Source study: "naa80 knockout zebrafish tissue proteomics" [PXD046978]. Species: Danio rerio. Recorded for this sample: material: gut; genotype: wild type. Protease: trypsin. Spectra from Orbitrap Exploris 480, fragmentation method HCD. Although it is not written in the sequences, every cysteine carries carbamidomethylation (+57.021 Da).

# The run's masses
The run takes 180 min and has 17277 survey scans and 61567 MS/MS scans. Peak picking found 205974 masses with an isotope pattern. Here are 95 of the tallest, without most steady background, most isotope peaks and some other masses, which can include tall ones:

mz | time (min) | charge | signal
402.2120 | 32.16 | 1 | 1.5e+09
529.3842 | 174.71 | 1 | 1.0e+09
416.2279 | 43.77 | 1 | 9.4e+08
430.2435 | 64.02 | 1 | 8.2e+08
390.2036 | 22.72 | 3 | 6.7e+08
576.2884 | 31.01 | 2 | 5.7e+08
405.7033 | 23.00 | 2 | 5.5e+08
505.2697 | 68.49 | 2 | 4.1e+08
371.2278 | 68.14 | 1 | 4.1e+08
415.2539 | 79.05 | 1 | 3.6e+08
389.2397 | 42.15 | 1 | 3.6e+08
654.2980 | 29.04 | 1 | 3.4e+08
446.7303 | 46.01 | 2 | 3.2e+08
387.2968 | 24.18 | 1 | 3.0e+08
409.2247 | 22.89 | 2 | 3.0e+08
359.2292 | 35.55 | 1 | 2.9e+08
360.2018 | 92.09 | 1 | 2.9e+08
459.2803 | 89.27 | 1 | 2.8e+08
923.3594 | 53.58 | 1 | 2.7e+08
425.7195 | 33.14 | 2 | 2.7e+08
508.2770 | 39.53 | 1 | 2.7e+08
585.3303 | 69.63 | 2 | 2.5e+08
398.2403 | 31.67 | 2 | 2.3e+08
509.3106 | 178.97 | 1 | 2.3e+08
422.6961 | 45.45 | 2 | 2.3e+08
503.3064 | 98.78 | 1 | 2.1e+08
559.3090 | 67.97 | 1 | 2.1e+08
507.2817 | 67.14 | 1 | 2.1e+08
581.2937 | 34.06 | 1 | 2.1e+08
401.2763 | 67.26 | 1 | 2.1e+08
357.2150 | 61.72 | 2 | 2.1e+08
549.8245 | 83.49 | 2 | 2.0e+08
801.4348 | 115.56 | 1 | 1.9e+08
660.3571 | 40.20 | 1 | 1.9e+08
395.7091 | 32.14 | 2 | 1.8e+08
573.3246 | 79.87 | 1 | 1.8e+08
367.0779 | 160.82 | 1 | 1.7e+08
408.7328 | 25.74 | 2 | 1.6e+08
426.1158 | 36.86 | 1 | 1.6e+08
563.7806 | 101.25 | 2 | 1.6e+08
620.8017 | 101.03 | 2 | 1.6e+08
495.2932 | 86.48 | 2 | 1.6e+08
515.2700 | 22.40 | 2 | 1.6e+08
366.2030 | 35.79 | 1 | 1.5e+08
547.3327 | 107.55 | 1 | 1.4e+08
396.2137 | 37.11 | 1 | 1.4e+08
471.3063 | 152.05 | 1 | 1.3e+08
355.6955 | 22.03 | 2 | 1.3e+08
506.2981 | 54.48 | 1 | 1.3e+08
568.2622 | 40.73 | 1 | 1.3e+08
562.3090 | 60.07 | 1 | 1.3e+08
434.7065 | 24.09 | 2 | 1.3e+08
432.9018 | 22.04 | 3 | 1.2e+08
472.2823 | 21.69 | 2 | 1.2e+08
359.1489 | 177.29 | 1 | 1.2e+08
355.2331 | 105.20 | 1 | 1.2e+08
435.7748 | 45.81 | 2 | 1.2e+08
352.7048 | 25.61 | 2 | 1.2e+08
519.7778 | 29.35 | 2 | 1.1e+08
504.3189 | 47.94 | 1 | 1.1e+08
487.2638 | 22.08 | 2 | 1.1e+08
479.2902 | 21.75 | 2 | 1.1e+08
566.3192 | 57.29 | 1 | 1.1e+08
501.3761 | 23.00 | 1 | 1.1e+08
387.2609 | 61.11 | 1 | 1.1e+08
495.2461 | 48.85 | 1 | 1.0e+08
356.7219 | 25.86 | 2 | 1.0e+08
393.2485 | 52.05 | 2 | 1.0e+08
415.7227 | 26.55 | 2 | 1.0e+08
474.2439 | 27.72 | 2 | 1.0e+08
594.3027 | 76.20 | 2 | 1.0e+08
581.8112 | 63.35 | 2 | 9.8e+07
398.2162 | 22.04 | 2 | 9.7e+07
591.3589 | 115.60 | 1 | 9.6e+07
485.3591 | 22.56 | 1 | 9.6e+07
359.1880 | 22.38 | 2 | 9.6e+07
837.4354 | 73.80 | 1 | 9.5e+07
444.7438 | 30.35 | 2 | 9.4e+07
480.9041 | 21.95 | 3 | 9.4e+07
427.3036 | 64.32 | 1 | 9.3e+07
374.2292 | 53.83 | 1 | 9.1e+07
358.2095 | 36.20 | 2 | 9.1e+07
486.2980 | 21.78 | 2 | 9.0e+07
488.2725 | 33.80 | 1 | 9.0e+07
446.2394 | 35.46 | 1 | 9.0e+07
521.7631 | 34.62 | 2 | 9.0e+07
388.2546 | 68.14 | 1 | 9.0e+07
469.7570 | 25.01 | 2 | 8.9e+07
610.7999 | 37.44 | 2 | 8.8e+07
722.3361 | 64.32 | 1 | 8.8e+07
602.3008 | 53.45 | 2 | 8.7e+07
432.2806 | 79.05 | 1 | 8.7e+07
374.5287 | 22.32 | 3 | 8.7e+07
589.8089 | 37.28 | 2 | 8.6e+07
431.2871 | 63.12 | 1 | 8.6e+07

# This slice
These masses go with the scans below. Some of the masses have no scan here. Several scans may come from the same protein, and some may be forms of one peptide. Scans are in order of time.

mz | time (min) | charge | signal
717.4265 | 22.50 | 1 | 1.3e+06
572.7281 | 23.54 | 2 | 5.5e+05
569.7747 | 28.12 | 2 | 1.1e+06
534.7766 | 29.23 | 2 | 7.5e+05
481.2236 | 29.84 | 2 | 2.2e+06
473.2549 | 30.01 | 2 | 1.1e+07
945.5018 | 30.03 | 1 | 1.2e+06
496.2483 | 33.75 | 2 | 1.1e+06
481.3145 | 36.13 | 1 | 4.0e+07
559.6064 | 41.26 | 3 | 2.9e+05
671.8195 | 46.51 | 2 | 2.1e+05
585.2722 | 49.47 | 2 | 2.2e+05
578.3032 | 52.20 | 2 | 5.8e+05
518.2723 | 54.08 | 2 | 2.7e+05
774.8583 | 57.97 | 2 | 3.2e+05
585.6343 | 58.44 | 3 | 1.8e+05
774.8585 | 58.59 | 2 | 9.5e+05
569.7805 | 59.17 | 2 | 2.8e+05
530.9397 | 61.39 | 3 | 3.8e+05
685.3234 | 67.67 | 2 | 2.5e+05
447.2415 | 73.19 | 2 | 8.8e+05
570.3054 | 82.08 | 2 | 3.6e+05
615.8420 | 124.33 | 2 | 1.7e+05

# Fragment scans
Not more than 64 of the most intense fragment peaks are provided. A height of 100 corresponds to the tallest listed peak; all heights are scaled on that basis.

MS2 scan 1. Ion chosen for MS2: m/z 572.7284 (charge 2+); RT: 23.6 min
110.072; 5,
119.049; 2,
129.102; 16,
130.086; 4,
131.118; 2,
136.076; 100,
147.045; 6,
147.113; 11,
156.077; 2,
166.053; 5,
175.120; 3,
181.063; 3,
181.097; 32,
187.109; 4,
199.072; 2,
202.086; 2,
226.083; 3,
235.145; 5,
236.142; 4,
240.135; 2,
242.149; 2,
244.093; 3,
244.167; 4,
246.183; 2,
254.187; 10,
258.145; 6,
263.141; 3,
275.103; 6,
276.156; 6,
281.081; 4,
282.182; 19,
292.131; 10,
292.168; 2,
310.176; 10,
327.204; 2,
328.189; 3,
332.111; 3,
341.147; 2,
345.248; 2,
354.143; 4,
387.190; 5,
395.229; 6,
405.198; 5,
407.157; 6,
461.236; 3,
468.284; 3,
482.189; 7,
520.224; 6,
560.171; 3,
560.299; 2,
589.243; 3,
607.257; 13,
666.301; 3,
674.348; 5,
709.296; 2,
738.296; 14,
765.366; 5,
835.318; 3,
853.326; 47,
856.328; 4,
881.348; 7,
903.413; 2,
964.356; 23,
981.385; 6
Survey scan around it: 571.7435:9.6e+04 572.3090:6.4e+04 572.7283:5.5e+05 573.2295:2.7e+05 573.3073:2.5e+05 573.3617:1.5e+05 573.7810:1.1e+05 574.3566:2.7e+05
Fragment assignments:
ion	m/z
y1+	147.113
y2+	276.156
y3+	405.198
y4+	520.224
y5+	607.257
y6+	738.296
y7+	853.326
y8+	981.385
b2+	292.131
b3+	407.157
y1-H2O+	129.102
y1-NH3+	130.086
y2-H2O+	258.145
y3-H2O+	387.190
y5-H2O+	589.243
y7-H2O+	835.318
y8-NH3+	964.356
y8-H2O++	482.189
b2-NH3+	275.103
QD internal	244.093
SDE internal	332.111
imm(Y)	136.076
Best candidate: YQDMSDEEK
Confidence in the match: 99%

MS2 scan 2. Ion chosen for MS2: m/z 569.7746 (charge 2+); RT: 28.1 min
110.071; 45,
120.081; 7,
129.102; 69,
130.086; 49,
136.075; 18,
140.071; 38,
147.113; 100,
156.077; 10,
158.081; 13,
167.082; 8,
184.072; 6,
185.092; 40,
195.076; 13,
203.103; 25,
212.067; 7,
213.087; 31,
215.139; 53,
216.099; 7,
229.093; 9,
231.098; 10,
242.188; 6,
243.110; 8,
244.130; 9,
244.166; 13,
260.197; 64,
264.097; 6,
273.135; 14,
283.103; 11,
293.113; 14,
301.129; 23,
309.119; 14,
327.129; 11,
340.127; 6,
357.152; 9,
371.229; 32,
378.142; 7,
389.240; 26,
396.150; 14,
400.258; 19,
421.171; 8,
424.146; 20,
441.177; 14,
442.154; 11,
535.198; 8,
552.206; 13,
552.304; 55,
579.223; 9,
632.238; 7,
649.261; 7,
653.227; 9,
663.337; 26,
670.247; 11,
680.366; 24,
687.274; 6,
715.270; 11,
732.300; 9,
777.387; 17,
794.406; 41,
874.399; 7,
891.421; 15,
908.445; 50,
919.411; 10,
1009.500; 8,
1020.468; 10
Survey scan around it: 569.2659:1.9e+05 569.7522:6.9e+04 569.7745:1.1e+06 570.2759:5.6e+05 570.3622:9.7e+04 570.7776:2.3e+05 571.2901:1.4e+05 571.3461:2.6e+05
Fragment assignments:
ion	m/z
y1+	147.113
y2+	260.197
y3+	389.240
y4+	552.304
y5+	680.366
y6+	794.406
y7+	908.445
y8+	1009.500
b2+	231.098
y1-H2O+	129.102
y1-NH3+	130.086
y2-H2O+	242.188
y3-H2O+	371.229
y5-NH3+	663.337
y7-NH3+	891.421
b2-H2O+	213.087
b3-H2O+	327.129
b4-H2O+	441.177
b4-NH3+	442.154
b6-H2O+	732.300
a2+	203.103
TN internal	216.099
NN internal	229.093
NQ internal	243.110
YE internal	293.113
NNQ internal	357.152
QYE internal	421.171
imm(Y)	136.075
Best candidate: ETNNQYEIK
Confidence in the match: 99%

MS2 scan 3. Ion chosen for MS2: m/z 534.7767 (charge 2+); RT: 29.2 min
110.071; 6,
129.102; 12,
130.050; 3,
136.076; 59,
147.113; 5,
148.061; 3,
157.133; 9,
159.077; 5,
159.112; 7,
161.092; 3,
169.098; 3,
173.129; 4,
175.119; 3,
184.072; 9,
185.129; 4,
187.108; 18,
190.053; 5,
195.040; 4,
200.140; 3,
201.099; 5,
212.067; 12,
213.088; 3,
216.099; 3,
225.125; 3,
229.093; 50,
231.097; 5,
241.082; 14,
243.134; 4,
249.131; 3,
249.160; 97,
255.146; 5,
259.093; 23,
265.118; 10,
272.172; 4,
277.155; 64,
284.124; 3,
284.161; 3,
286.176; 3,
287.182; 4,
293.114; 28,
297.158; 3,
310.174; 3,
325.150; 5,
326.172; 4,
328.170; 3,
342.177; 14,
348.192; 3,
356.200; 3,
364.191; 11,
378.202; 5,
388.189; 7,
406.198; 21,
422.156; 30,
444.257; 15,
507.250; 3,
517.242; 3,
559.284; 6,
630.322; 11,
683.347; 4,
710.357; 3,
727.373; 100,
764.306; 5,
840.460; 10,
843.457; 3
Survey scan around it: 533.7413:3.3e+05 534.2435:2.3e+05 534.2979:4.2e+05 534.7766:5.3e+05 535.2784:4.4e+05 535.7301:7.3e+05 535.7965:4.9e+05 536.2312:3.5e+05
Fragment assignments:
ion	m/z
y1+	175.119
y2+	272.172
y4+	444.257
y5+	559.284
y6+	630.322
y7+	727.373
y7++	364.191
y8+	840.460
b2+	229.093
b3+	342.177
y2-NH3+	255.146
b2-NH3+	212.067
b3-NH3+	325.150
a2+	201.099
PAD internal	284.124
Best candidate: NNLPADATPR
Confidence in the match: 99%

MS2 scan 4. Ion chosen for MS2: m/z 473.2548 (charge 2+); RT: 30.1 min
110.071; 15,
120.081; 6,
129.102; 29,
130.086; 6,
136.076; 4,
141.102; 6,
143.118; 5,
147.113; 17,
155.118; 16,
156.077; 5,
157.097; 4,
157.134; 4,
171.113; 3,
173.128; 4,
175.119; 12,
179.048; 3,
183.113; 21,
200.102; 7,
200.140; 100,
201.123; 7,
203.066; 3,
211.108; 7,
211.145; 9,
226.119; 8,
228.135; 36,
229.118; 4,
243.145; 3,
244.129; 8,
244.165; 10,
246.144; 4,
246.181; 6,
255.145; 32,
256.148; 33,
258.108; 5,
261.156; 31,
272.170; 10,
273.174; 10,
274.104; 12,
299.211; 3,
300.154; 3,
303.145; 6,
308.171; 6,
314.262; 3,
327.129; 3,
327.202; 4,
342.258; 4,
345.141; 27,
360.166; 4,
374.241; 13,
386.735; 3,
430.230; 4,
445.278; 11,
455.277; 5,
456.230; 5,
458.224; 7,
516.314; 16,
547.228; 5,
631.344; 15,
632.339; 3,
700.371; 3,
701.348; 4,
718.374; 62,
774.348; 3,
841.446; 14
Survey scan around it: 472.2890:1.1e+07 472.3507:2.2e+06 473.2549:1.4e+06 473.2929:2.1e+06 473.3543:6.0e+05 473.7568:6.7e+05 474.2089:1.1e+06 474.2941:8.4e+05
Fragment assignments:
ion	m/z
y1+	147.113
y2+	261.156
y3+	374.241
y4+	445.278
y5+	516.314
y6+	631.344
y7+	718.374
b2+	228.135
y1-H2O+	129.102
y1-NH3+	130.086
y2-H2O+	243.145
y2-NH3+	244.129
y7-NH3+	701.348
b2-NH3+	211.108
a2+	200.140
LS-CO internal	173.128
LS-H2O internal	183.113
LS internal	201.123
SD internal	203.066
DAA internal	258.108
SDA internal	274.104
SDAA internal	345.141
Best candidate: NLSDAAINK
Confidence in the match: 99%

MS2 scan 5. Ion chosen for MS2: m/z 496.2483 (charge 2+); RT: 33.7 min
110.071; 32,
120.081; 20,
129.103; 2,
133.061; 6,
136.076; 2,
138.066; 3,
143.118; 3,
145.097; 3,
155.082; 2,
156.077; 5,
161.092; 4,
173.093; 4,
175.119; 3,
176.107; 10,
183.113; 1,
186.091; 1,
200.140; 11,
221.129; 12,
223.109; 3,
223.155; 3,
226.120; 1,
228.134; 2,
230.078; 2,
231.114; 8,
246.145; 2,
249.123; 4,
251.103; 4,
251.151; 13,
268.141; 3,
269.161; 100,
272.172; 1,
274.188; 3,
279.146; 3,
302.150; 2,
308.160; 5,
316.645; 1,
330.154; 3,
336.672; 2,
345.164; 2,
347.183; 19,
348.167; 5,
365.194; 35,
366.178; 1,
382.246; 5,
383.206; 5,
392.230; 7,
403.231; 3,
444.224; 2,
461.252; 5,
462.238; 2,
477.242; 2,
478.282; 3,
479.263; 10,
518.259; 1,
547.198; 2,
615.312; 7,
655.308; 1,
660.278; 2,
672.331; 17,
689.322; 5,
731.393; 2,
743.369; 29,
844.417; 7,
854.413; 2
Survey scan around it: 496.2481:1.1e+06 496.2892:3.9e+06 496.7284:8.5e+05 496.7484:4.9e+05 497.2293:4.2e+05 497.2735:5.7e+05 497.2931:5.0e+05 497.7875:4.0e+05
Fragment assignments:
ion	m/z
y1+	175.119
y2+	274.188
y3+	403.231
y4+	518.259
y5+	615.312
y5++	308.160
y6+	672.331
y6++	336.672
y7+	743.369
y8+	844.417
b2+	249.123
y6-NH3+	655.308
b2-H2O+	231.114
b3-H2O+	302.150
a2+	221.129
AGP internal	226.120
imm(F)	120.081
Best candidate: FTAGPDEVR
Confidence in the match: 99%

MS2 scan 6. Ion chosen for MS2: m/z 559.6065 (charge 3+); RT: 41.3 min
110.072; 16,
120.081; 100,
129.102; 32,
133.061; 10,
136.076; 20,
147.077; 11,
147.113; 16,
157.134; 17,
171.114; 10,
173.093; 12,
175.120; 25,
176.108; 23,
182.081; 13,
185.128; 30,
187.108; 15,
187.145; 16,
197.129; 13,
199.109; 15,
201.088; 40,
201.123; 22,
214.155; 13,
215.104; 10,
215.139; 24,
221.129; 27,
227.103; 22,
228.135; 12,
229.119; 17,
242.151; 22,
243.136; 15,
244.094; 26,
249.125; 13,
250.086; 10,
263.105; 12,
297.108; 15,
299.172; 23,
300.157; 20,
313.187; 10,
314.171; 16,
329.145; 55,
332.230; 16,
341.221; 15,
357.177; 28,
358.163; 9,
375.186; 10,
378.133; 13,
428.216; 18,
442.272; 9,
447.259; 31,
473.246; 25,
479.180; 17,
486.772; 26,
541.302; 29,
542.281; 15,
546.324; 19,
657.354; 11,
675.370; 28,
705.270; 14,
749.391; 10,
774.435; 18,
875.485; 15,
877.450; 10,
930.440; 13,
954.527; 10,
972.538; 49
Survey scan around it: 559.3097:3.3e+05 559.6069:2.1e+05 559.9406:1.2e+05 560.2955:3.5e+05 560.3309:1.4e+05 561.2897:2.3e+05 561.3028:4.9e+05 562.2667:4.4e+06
Fragment assignments:
ion	m/z
y1+	147.113
y3+	332.230
y4+	447.259
y5+	546.324
y6+	675.370
y7+	774.435
y8+	875.485
y9+	972.538
y9++	486.772
b2+	249.125
b4+	479.180
b6+	705.270
y1-H2O+	129.102
y6-H2O+	657.354
y9-H2O+	954.527
y10-H2O++	542.281
a2+	221.129
imm(F)	120.081
Best candidate: FTDDPEPTVEVN[Deamidated]GKK
Confidence in the match: 98%

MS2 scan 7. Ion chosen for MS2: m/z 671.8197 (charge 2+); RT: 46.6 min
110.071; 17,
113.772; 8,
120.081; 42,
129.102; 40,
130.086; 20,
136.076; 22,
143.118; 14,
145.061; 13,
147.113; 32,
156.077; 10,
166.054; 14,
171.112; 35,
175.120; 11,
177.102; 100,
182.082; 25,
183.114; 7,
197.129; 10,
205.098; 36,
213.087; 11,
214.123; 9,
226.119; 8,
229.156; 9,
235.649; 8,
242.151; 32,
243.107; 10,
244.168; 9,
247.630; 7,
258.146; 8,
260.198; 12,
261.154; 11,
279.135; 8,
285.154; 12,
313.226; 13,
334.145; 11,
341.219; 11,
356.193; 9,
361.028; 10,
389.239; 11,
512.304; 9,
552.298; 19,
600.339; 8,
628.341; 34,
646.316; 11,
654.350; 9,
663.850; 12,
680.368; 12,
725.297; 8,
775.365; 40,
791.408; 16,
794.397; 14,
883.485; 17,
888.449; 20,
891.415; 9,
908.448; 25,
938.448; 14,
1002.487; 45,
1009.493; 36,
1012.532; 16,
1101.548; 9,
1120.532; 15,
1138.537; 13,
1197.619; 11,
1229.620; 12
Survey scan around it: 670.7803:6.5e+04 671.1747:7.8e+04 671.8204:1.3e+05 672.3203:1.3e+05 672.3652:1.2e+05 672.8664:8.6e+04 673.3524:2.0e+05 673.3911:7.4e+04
Relative to scan 2, the neutral mass is about 204.09 Da heavier. Shared peaks include scan 2's y1+, y2+, y3+, y4+, y5+, y6+, y7+ and y8+.
Fragment assignments:
ion	m/z
y1+	147.113
y2+	260.198
y3+	389.239
y4+	552.298
y5+	680.368
y6+	794.397
y7+	908.448
y8+	1009.493
y9+	1138.537
b2+	205.098
b3+	334.145
y1-H2O+	129.102
y1-NH3+	130.086
y7-NH3+	891.415
y9-H2O+	1120.532
a2+	177.102
imm(F)	120.081
imm(Y)	136.076
Best candidate: GFETNNQYEIK
Confidence in the match: 99%

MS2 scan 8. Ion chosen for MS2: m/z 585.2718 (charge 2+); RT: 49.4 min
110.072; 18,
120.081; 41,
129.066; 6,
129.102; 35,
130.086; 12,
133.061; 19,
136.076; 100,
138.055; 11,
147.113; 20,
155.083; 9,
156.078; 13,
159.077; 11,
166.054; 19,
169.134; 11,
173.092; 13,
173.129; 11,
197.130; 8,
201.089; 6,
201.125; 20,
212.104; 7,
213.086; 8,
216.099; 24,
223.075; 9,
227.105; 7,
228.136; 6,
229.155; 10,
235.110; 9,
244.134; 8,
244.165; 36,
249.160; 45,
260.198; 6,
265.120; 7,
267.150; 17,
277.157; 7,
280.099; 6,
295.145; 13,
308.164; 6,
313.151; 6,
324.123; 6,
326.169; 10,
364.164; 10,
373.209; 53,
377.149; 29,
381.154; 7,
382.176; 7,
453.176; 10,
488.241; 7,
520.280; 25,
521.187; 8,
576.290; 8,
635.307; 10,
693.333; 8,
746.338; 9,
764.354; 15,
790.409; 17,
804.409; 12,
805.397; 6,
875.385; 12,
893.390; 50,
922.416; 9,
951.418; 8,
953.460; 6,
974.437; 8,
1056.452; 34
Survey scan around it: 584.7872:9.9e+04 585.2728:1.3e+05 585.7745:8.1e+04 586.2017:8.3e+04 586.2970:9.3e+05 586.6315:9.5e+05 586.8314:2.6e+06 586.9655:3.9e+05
Fragment assignments:
ion	m/z
y1+	147.113
y3+	373.209
y4+	520.280
y5+	635.307
y6+	764.354
y7+	893.390
y8+	1056.452
b2+	277.157
y1-H2O+	129.102
y1-NH3+	130.086
y6-H2O+	746.338
y7-H2O+	875.385
a2+	249.160
PE internal	227.105
EEDF internal	521.187
imm(F)	120.081
imm(Y)	136.076
Best candidate: IYEEDFPEK
Confidence in the match: 99%

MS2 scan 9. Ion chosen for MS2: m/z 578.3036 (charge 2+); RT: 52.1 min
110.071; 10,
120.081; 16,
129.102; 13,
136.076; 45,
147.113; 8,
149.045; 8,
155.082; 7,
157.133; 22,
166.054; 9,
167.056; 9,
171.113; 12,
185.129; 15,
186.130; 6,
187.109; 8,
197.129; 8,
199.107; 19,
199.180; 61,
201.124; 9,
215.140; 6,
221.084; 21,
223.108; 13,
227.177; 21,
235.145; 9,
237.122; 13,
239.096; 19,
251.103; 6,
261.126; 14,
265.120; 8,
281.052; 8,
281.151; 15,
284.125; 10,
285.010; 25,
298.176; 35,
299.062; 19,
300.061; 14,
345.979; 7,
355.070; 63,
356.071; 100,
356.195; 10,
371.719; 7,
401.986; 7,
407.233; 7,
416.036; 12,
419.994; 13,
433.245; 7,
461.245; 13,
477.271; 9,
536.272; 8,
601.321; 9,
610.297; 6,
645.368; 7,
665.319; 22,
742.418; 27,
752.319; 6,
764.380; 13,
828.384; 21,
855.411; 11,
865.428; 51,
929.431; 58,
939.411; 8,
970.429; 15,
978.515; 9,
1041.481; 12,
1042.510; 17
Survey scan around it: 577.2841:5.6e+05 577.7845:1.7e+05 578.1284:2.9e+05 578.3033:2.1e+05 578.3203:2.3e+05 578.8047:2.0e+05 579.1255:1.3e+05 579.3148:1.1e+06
Fragment assignments:
ion	m/z
y1+	147.113
y3+	407.233
y4+	536.272
y5+	665.319
y6+	828.384
y7+	929.431
y8+	1042.510
b2+	227.177
y1-H2O+	129.102
y5-CH4SO+	601.321
y6-CH4SO+	764.380
y7-CH4SO+	865.428
y8-CH4SO+	978.515
a2+	199.180
imm(Y)	136.076
Best candidate: ILTYEEM[Oxidation]IK
Confidence in the match: 99%

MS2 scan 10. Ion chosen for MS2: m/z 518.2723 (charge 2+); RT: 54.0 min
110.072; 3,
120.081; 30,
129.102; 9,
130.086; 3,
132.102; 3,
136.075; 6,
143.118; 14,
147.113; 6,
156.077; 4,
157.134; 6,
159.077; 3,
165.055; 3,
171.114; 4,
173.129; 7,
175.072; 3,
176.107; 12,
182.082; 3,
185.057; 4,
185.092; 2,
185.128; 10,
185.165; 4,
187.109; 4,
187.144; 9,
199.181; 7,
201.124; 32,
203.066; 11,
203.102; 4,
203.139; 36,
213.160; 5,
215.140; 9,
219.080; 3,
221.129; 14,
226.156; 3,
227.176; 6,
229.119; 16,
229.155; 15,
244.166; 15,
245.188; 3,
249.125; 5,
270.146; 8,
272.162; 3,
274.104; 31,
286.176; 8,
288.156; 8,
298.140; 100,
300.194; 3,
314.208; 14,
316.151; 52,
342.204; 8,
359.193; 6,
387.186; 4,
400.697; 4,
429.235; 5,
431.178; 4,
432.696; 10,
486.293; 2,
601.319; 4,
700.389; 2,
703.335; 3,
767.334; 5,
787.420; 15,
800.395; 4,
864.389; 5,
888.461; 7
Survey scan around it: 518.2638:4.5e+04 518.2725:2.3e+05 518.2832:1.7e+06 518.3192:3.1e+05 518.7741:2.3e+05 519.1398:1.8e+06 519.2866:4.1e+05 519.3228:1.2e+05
Fragment assignments:
ion	m/z
y1+	147.113
y2+	244.166
y4+	486.293
y5+	601.319
y6+	700.389
y7+	787.420
y8+	888.461
b2+	249.125
y1-H2O+	129.102
y1-NH3+	130.086
y2-H2O+	226.156
a2+	221.129
imm(F)	120.081
Best candidate: FTSVDELPK
Confidence in the match: 99%

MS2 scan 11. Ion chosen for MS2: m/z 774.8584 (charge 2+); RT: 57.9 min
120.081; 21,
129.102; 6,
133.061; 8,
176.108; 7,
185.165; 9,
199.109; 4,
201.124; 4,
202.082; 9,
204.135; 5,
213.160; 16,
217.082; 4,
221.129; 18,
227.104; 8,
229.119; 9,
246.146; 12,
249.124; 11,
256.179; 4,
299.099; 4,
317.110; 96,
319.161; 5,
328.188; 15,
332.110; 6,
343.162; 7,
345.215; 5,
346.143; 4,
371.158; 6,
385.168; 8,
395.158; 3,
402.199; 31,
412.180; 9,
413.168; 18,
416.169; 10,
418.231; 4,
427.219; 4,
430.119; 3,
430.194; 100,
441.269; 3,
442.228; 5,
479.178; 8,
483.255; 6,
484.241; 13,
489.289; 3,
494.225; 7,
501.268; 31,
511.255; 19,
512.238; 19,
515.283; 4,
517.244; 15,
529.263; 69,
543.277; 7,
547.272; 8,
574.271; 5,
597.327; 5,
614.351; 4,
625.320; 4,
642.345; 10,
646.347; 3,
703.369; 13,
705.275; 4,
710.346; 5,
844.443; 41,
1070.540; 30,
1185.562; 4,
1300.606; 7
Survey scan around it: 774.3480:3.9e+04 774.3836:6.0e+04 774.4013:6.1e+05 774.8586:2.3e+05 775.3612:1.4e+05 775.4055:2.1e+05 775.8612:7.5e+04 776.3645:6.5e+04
Against scan 6, this peptide measures about 128.10 Da lighter. Recurring here: that scan's b2+, b4+ and b6+. Moved by the same mass: that scan's y3+ to 204.135 (y2+ here), y4+ to 319.161 (y3+ here), y5+ to 418.231 (y4+ here), y6+ to 547.272 (y5+ here), y7+ to 646.347 (y6+ here).
Fragment assignments:
ion	m/z
y2+	204.135
y3+	319.161
y4+	418.231
y5+	547.272
y6+	646.347
y8+	844.443
y10+	1070.540
y11+	1185.562
y12+	1300.606
b2+	249.124
b4+	479.178
b6+	705.275
y1-H2O+	129.102
y5-H2O+	529.263
b3-H2O+	346.143
a2+	221.129
VEV internal	328.188
TDD internal	332.110
EPTV internal	427.219
imm(F)	120.081
Best candidate: FTDDPEPTVEVN[Deamidated]GK
Confidence in the match: 99%

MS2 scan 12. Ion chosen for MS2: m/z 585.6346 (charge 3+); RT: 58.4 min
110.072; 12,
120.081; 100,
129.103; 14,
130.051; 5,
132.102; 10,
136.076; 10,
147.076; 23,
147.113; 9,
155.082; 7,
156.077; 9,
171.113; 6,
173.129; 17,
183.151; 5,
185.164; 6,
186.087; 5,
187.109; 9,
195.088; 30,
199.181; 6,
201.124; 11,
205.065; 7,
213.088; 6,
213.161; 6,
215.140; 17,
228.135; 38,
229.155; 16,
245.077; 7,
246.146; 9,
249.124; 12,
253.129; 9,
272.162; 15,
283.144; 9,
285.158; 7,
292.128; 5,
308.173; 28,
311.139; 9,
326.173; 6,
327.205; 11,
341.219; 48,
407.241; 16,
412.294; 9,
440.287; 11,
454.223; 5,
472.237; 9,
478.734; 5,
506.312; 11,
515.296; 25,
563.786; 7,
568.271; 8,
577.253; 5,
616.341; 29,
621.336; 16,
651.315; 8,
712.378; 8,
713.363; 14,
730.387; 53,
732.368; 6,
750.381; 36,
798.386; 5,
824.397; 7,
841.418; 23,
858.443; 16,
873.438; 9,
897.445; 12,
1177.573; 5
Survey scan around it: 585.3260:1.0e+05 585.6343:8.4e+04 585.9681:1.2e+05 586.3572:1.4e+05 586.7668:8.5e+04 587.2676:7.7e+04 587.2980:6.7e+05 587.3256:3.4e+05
Fragment assignments:
ion	m/z
y3+	272.162
y5+	515.296
y6+	616.341
y7+	730.387
y8+	858.443
b2+	195.088
b3+	308.173
b4+	407.241
b5+	506.312
b6+	621.336
b7+	750.381
b8+	897.445
y7-H2O+	712.378
y7-NH3+	713.363
y8-NH3+	841.418
b7-H2O+	732.368
PG internal	155.082
IV-CO internal	185.164
IV internal	213.161
DE internal	245.077
imm(H)	110.072
imm(F)	120.081
Best candidate: GHIVVDEFQNTSRPGV
Confidence in the match: 99%

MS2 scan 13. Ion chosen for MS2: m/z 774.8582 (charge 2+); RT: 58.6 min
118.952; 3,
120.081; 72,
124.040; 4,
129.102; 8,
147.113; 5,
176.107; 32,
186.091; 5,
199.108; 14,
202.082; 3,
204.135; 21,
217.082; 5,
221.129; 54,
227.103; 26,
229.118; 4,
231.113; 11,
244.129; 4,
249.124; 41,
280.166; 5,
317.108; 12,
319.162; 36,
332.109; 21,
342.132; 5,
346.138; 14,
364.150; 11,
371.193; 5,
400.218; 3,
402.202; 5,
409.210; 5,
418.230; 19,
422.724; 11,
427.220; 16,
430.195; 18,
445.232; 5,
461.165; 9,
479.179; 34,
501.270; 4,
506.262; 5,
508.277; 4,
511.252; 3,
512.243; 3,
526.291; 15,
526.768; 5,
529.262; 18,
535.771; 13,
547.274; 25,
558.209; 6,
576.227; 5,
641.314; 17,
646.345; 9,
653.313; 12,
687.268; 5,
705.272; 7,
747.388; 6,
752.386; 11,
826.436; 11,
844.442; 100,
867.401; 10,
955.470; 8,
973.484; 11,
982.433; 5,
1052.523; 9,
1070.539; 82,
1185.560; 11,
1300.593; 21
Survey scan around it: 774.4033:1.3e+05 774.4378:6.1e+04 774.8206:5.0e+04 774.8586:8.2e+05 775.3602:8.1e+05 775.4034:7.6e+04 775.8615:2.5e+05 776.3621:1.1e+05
The same precursor as scan 11. Shared peaks include that scan's y3+, y4+, y5+, y6+, y8+, y10+, y11+ and y12+.
Fragment assignments:
ion	m/z
y1+	147.113
y2+	204.135
y3+	319.162
y4+	418.230
y5+	547.274
y6+	646.345
y7+	747.388
y8+	844.442
y8++	422.724
y9+	973.484
y10+	1070.539
y10++	535.771
y11+	1185.560
y12+	1300.593
b2+	249.124
b3+	364.150
b4+	479.179
b5+	576.227
b6+	705.272
y1-H2O+	129.102
y4-H2O+	400.218
y5-H2O+	529.262
y8-H2O+	826.436
y9-H2O+	955.470
y10-H2O+	1052.523
y10-H2O++	526.768
b2-H2O+	231.113
b3-H2O+	346.138
b4-H2O+	461.165
b6-H2O+	687.268
a2+	221.129
PT internal	199.108
TD internal	217.082
PE internal	227.103
VE internal	229.118
TDD internal	332.109
DPE internal	342.132
EPTV internal	427.220
PTVEV internal	526.291
PTVEVN[Deamidated] internal	641.314
PEPTVE internal	653.313
imm(F)	120.081
Best candidate: FTDDPEPTVEVN[Deamidated]GK
Confidence in the match: 99%

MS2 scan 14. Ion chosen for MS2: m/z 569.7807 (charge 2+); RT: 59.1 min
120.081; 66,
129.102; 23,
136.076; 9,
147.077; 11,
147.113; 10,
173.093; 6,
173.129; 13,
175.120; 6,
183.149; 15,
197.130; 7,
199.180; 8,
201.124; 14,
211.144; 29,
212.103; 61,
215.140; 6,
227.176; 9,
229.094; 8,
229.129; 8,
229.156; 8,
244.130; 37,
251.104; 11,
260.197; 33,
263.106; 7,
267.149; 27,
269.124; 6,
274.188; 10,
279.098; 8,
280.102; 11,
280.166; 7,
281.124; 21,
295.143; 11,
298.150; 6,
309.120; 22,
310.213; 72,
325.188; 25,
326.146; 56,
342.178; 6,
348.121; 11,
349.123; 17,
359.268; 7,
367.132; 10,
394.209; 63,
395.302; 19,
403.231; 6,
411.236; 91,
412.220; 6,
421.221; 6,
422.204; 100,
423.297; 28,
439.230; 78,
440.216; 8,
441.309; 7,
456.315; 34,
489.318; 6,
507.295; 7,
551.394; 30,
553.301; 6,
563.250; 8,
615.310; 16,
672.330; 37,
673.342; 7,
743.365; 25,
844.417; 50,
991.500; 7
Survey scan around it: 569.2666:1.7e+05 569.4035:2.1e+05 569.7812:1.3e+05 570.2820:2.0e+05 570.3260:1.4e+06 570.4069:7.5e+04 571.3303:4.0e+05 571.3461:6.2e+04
Compared with scan 5, this peptide measures about 147.06 Da heavier. Recurring here: scan 5's y1+, y2+, y3+, y5+, y6+, y7+ and y8+.
Fragment assignments:
ion	m/z
y1+	175.120
y2+	274.188
y3+	403.231
y5+	615.310
y6+	672.330
y7+	743.365
y8+	844.417
y9+	991.500
b2+	295.143
a2+	267.149
imm(F)	120.081
Best candidate: FFTAGPDEVR
Confidence in the match: 99%

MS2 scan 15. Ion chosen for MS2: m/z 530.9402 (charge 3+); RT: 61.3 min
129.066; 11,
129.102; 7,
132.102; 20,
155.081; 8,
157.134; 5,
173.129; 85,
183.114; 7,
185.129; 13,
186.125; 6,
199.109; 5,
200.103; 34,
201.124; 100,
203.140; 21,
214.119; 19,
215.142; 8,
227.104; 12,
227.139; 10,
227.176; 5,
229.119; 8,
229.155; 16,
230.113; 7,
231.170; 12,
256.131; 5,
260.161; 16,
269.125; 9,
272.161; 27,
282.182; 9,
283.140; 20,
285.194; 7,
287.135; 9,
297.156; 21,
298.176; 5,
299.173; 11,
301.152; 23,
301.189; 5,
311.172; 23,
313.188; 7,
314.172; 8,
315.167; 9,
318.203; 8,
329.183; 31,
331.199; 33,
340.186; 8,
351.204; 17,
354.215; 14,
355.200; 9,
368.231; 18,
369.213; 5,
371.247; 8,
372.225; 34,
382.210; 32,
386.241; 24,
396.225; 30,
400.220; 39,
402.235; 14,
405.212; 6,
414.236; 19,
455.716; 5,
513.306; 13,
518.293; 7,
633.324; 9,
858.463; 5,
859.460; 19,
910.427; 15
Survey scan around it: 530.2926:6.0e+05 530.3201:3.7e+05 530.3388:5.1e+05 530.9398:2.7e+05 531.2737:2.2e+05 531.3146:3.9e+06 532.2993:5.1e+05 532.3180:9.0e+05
Fragment assignments:
ion	m/z
y8+	910.427
y8++	455.716
y11++	633.324
b2+	229.119
y1-H2O+	129.102
a2+	201.124
a3+	298.176
Best candidate: VEPEILPDGEHDLK
Confidence in the match: 25%

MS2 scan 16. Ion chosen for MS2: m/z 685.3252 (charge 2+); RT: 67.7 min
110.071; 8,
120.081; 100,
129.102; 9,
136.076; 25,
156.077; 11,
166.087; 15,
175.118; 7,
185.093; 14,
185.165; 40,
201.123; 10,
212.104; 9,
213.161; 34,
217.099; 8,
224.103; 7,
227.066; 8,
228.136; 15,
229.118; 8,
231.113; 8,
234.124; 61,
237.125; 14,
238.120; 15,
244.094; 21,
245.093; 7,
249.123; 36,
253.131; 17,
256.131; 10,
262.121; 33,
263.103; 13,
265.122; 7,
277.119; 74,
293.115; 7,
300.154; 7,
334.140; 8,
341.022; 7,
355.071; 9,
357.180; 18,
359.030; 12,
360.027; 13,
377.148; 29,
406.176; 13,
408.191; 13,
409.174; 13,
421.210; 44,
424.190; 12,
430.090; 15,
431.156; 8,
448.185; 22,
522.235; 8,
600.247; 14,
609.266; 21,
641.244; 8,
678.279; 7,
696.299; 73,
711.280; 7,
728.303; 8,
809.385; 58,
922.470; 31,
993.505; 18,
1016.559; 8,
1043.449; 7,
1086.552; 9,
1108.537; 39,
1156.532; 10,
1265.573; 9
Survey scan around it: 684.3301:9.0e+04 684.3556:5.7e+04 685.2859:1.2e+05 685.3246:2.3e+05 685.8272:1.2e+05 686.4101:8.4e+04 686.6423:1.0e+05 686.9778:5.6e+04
Fragment assignments:
ion	m/z
y3+	408.191
y4+	522.235
y5+	609.266
y6+	696.299
y7+	809.385
y8+	922.470
y9+	993.505
y10+	1108.537
b2+	262.121
b3+	377.148
b4+	448.185
y1-H2O+	129.102
b2-NH3+	245.093
b4-NH3+	431.156
a2+	234.124
IS internal	201.123
FD internal	263.103
DAL internal	300.154
FDA internal	334.140
imm(F)	120.081
Best candidate: NFDALISSNCTK
Confidence in the match: 99%

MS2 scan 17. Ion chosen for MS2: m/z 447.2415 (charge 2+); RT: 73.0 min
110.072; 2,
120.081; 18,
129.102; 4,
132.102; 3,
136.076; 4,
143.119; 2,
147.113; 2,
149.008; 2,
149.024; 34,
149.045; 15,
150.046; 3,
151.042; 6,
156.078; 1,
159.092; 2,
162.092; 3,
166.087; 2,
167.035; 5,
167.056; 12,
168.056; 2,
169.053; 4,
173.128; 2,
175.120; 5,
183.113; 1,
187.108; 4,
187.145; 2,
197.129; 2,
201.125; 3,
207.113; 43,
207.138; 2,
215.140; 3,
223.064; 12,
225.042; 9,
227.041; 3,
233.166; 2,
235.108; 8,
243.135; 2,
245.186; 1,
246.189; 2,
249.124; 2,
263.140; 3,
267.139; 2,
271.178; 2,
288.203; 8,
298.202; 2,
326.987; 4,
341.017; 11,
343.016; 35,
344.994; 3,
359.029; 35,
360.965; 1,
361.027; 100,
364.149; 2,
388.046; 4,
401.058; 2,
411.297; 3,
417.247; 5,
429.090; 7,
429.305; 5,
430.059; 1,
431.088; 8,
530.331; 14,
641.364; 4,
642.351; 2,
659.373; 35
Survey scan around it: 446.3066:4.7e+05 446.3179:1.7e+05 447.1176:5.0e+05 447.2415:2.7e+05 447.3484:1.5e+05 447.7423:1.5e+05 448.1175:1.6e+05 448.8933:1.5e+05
Fragment assignments:
ion	m/z
y1+	175.120
y2+	288.203
y3+	417.247
y4+	530.331
y5+	659.373
b2+	235.108
b3+	364.149
y2-NH3+	271.178
y5-H2O+	641.364
y5-NH3+	642.351
a2+	207.113
imm(F)	120.081
Best candidate: SFEIEIR
Confidence in the match: 95%

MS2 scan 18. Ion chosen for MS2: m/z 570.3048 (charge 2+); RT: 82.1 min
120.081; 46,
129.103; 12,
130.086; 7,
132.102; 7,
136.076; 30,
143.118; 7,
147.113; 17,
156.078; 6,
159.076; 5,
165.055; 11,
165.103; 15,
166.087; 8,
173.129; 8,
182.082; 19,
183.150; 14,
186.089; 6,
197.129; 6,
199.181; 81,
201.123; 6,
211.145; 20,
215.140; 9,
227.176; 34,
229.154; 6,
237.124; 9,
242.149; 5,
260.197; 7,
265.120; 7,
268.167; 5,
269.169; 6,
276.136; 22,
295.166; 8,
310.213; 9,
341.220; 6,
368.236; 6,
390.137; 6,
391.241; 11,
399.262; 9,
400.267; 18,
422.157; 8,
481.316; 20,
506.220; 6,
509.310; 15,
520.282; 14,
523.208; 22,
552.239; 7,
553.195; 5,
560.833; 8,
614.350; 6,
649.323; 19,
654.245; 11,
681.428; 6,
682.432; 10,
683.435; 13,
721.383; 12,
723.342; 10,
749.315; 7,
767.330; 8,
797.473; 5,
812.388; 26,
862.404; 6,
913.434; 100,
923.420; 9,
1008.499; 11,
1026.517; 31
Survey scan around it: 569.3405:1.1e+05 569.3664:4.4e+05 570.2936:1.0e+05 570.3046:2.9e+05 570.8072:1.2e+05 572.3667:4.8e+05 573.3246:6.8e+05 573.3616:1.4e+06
Relative to scan 9, this peptide measures about 16.00 Da lighter. Shared peaks include scan 9's b2+ and y1+. Moved by the same mass: that scan's y3+ to 391.241, y4+ to 520.282, y5+ to 649.323, y6+ to 812.388, y7+ to 913.434.
Fragment assignments:
ion	m/z
y1+	147.113
y2+	260.197
y3+	391.241
y4+	520.282
y5+	649.323
y6+	812.388
y7+	913.434
y8+	1026.517
b2+	227.176
y1-H2O+	129.103
y1-NH3+	130.086
y8-H2O+	1008.499
b3-H2O+	310.213
b7-H2O+	862.404
a2+	199.181
LT-H2O internal	197.129
LT internal	215.140
TY-CO internal	237.124
TY internal	265.120
YEE internal	422.157
TYEE internal	523.208
YEEM internal	553.195
imm(Y)	136.076
Best candidate: ILTYEEMIK
Confidence in the match: 99%

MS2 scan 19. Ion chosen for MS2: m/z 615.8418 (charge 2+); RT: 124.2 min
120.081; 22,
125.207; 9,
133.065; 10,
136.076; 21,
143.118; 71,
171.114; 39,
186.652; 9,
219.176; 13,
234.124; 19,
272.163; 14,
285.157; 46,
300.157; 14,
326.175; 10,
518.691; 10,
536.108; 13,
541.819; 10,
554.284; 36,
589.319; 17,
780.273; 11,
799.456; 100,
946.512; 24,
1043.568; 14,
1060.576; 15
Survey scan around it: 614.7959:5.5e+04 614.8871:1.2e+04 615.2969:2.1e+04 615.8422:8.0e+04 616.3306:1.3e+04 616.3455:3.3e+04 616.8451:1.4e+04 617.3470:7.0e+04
Fragment assignments:
ion	m/z
y5+	589.319
y7+	799.456
y8+	946.512
y9+	1060.576
b2+	171.114
b3+	285.157
a2+	143.118
PIDLD internal	554.284
imm(F)	120.081
Best candidate: GINFPIDLDVK
Confidence in the match: 85%

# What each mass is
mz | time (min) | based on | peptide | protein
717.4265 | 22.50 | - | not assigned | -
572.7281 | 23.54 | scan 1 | YQDMSDEEK | ola1
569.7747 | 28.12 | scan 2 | ETNNQYEIK | plscr3a
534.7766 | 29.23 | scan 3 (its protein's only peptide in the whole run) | NNLPADATPR | cmtm6 (rests on one peptide)
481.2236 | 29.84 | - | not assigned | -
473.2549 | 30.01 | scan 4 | NLSDAAINK | sult3st2
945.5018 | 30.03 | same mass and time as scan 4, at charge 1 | NLSDAAINK | sult3st2
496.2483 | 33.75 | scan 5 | FTAGPDEVR | ola1
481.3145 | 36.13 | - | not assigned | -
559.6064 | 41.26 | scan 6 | FTDDPEPTVEVN[Deamidated]GKK | gsr
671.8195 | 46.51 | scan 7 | GFETNNQYEIK | plscr3a
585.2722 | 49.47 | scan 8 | IYEEDFPEK | sult3st2
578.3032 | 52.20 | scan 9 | ILTYEEM[Oxidation]IK | sult3st2
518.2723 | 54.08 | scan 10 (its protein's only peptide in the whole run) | FTSVDELPK | neil1 (rests on one peptide)
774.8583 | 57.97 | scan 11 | FTDDPEPTVEVN[Deamidated]GK | gsr
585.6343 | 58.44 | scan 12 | GHIVVDEFQNTSRPGV | gsr
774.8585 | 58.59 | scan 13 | FTDDPEPTVEVN[Deamidated]GK | gsr
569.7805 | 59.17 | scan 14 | FFTAGPDEVR | ola1
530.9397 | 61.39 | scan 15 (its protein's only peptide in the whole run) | VEPEILPDGEHDLK (only a guess) | aldocb, if the peptide is right (rests on one peptide)
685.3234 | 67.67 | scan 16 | NFDALISSNCTK | gsr
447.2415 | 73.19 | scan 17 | SFEIEIR | plscr3a
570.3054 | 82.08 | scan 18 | ILTYEEMIK | sult3st2
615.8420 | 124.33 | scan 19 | GINFPIDLDVK | plscr3a

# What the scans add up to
- Scans 1, 5 and 14: 3 peptides of Obg-like ATPase 1 (ola1, Q7ZU42). These scans cover residues 271-279 and 308-317 of its 396 residues.
- Scans 2, 7, 17 and 19: 4 peptides of Phospholipid scramblase (plscr3a, A2BEN3). These scans cover residues 38-48, 75-81 and 193-203 of its 234 residues.
- Scans 4, 8, 9 and 18: 3 peptides of Sulfotransferase (sult3st2, Q1L875). These scans cover residues 67-75, 189-197 and 213-221 of its 299 residues.
- Scans 6, 11, 12, 13 and 16: 4 peptides of Glutathione reductase, mitochondrial isoform X1 (gsr, A0A8M2BHF6). These scans cover residues 151-165, 244-255 and 333-348 of its 500 residues.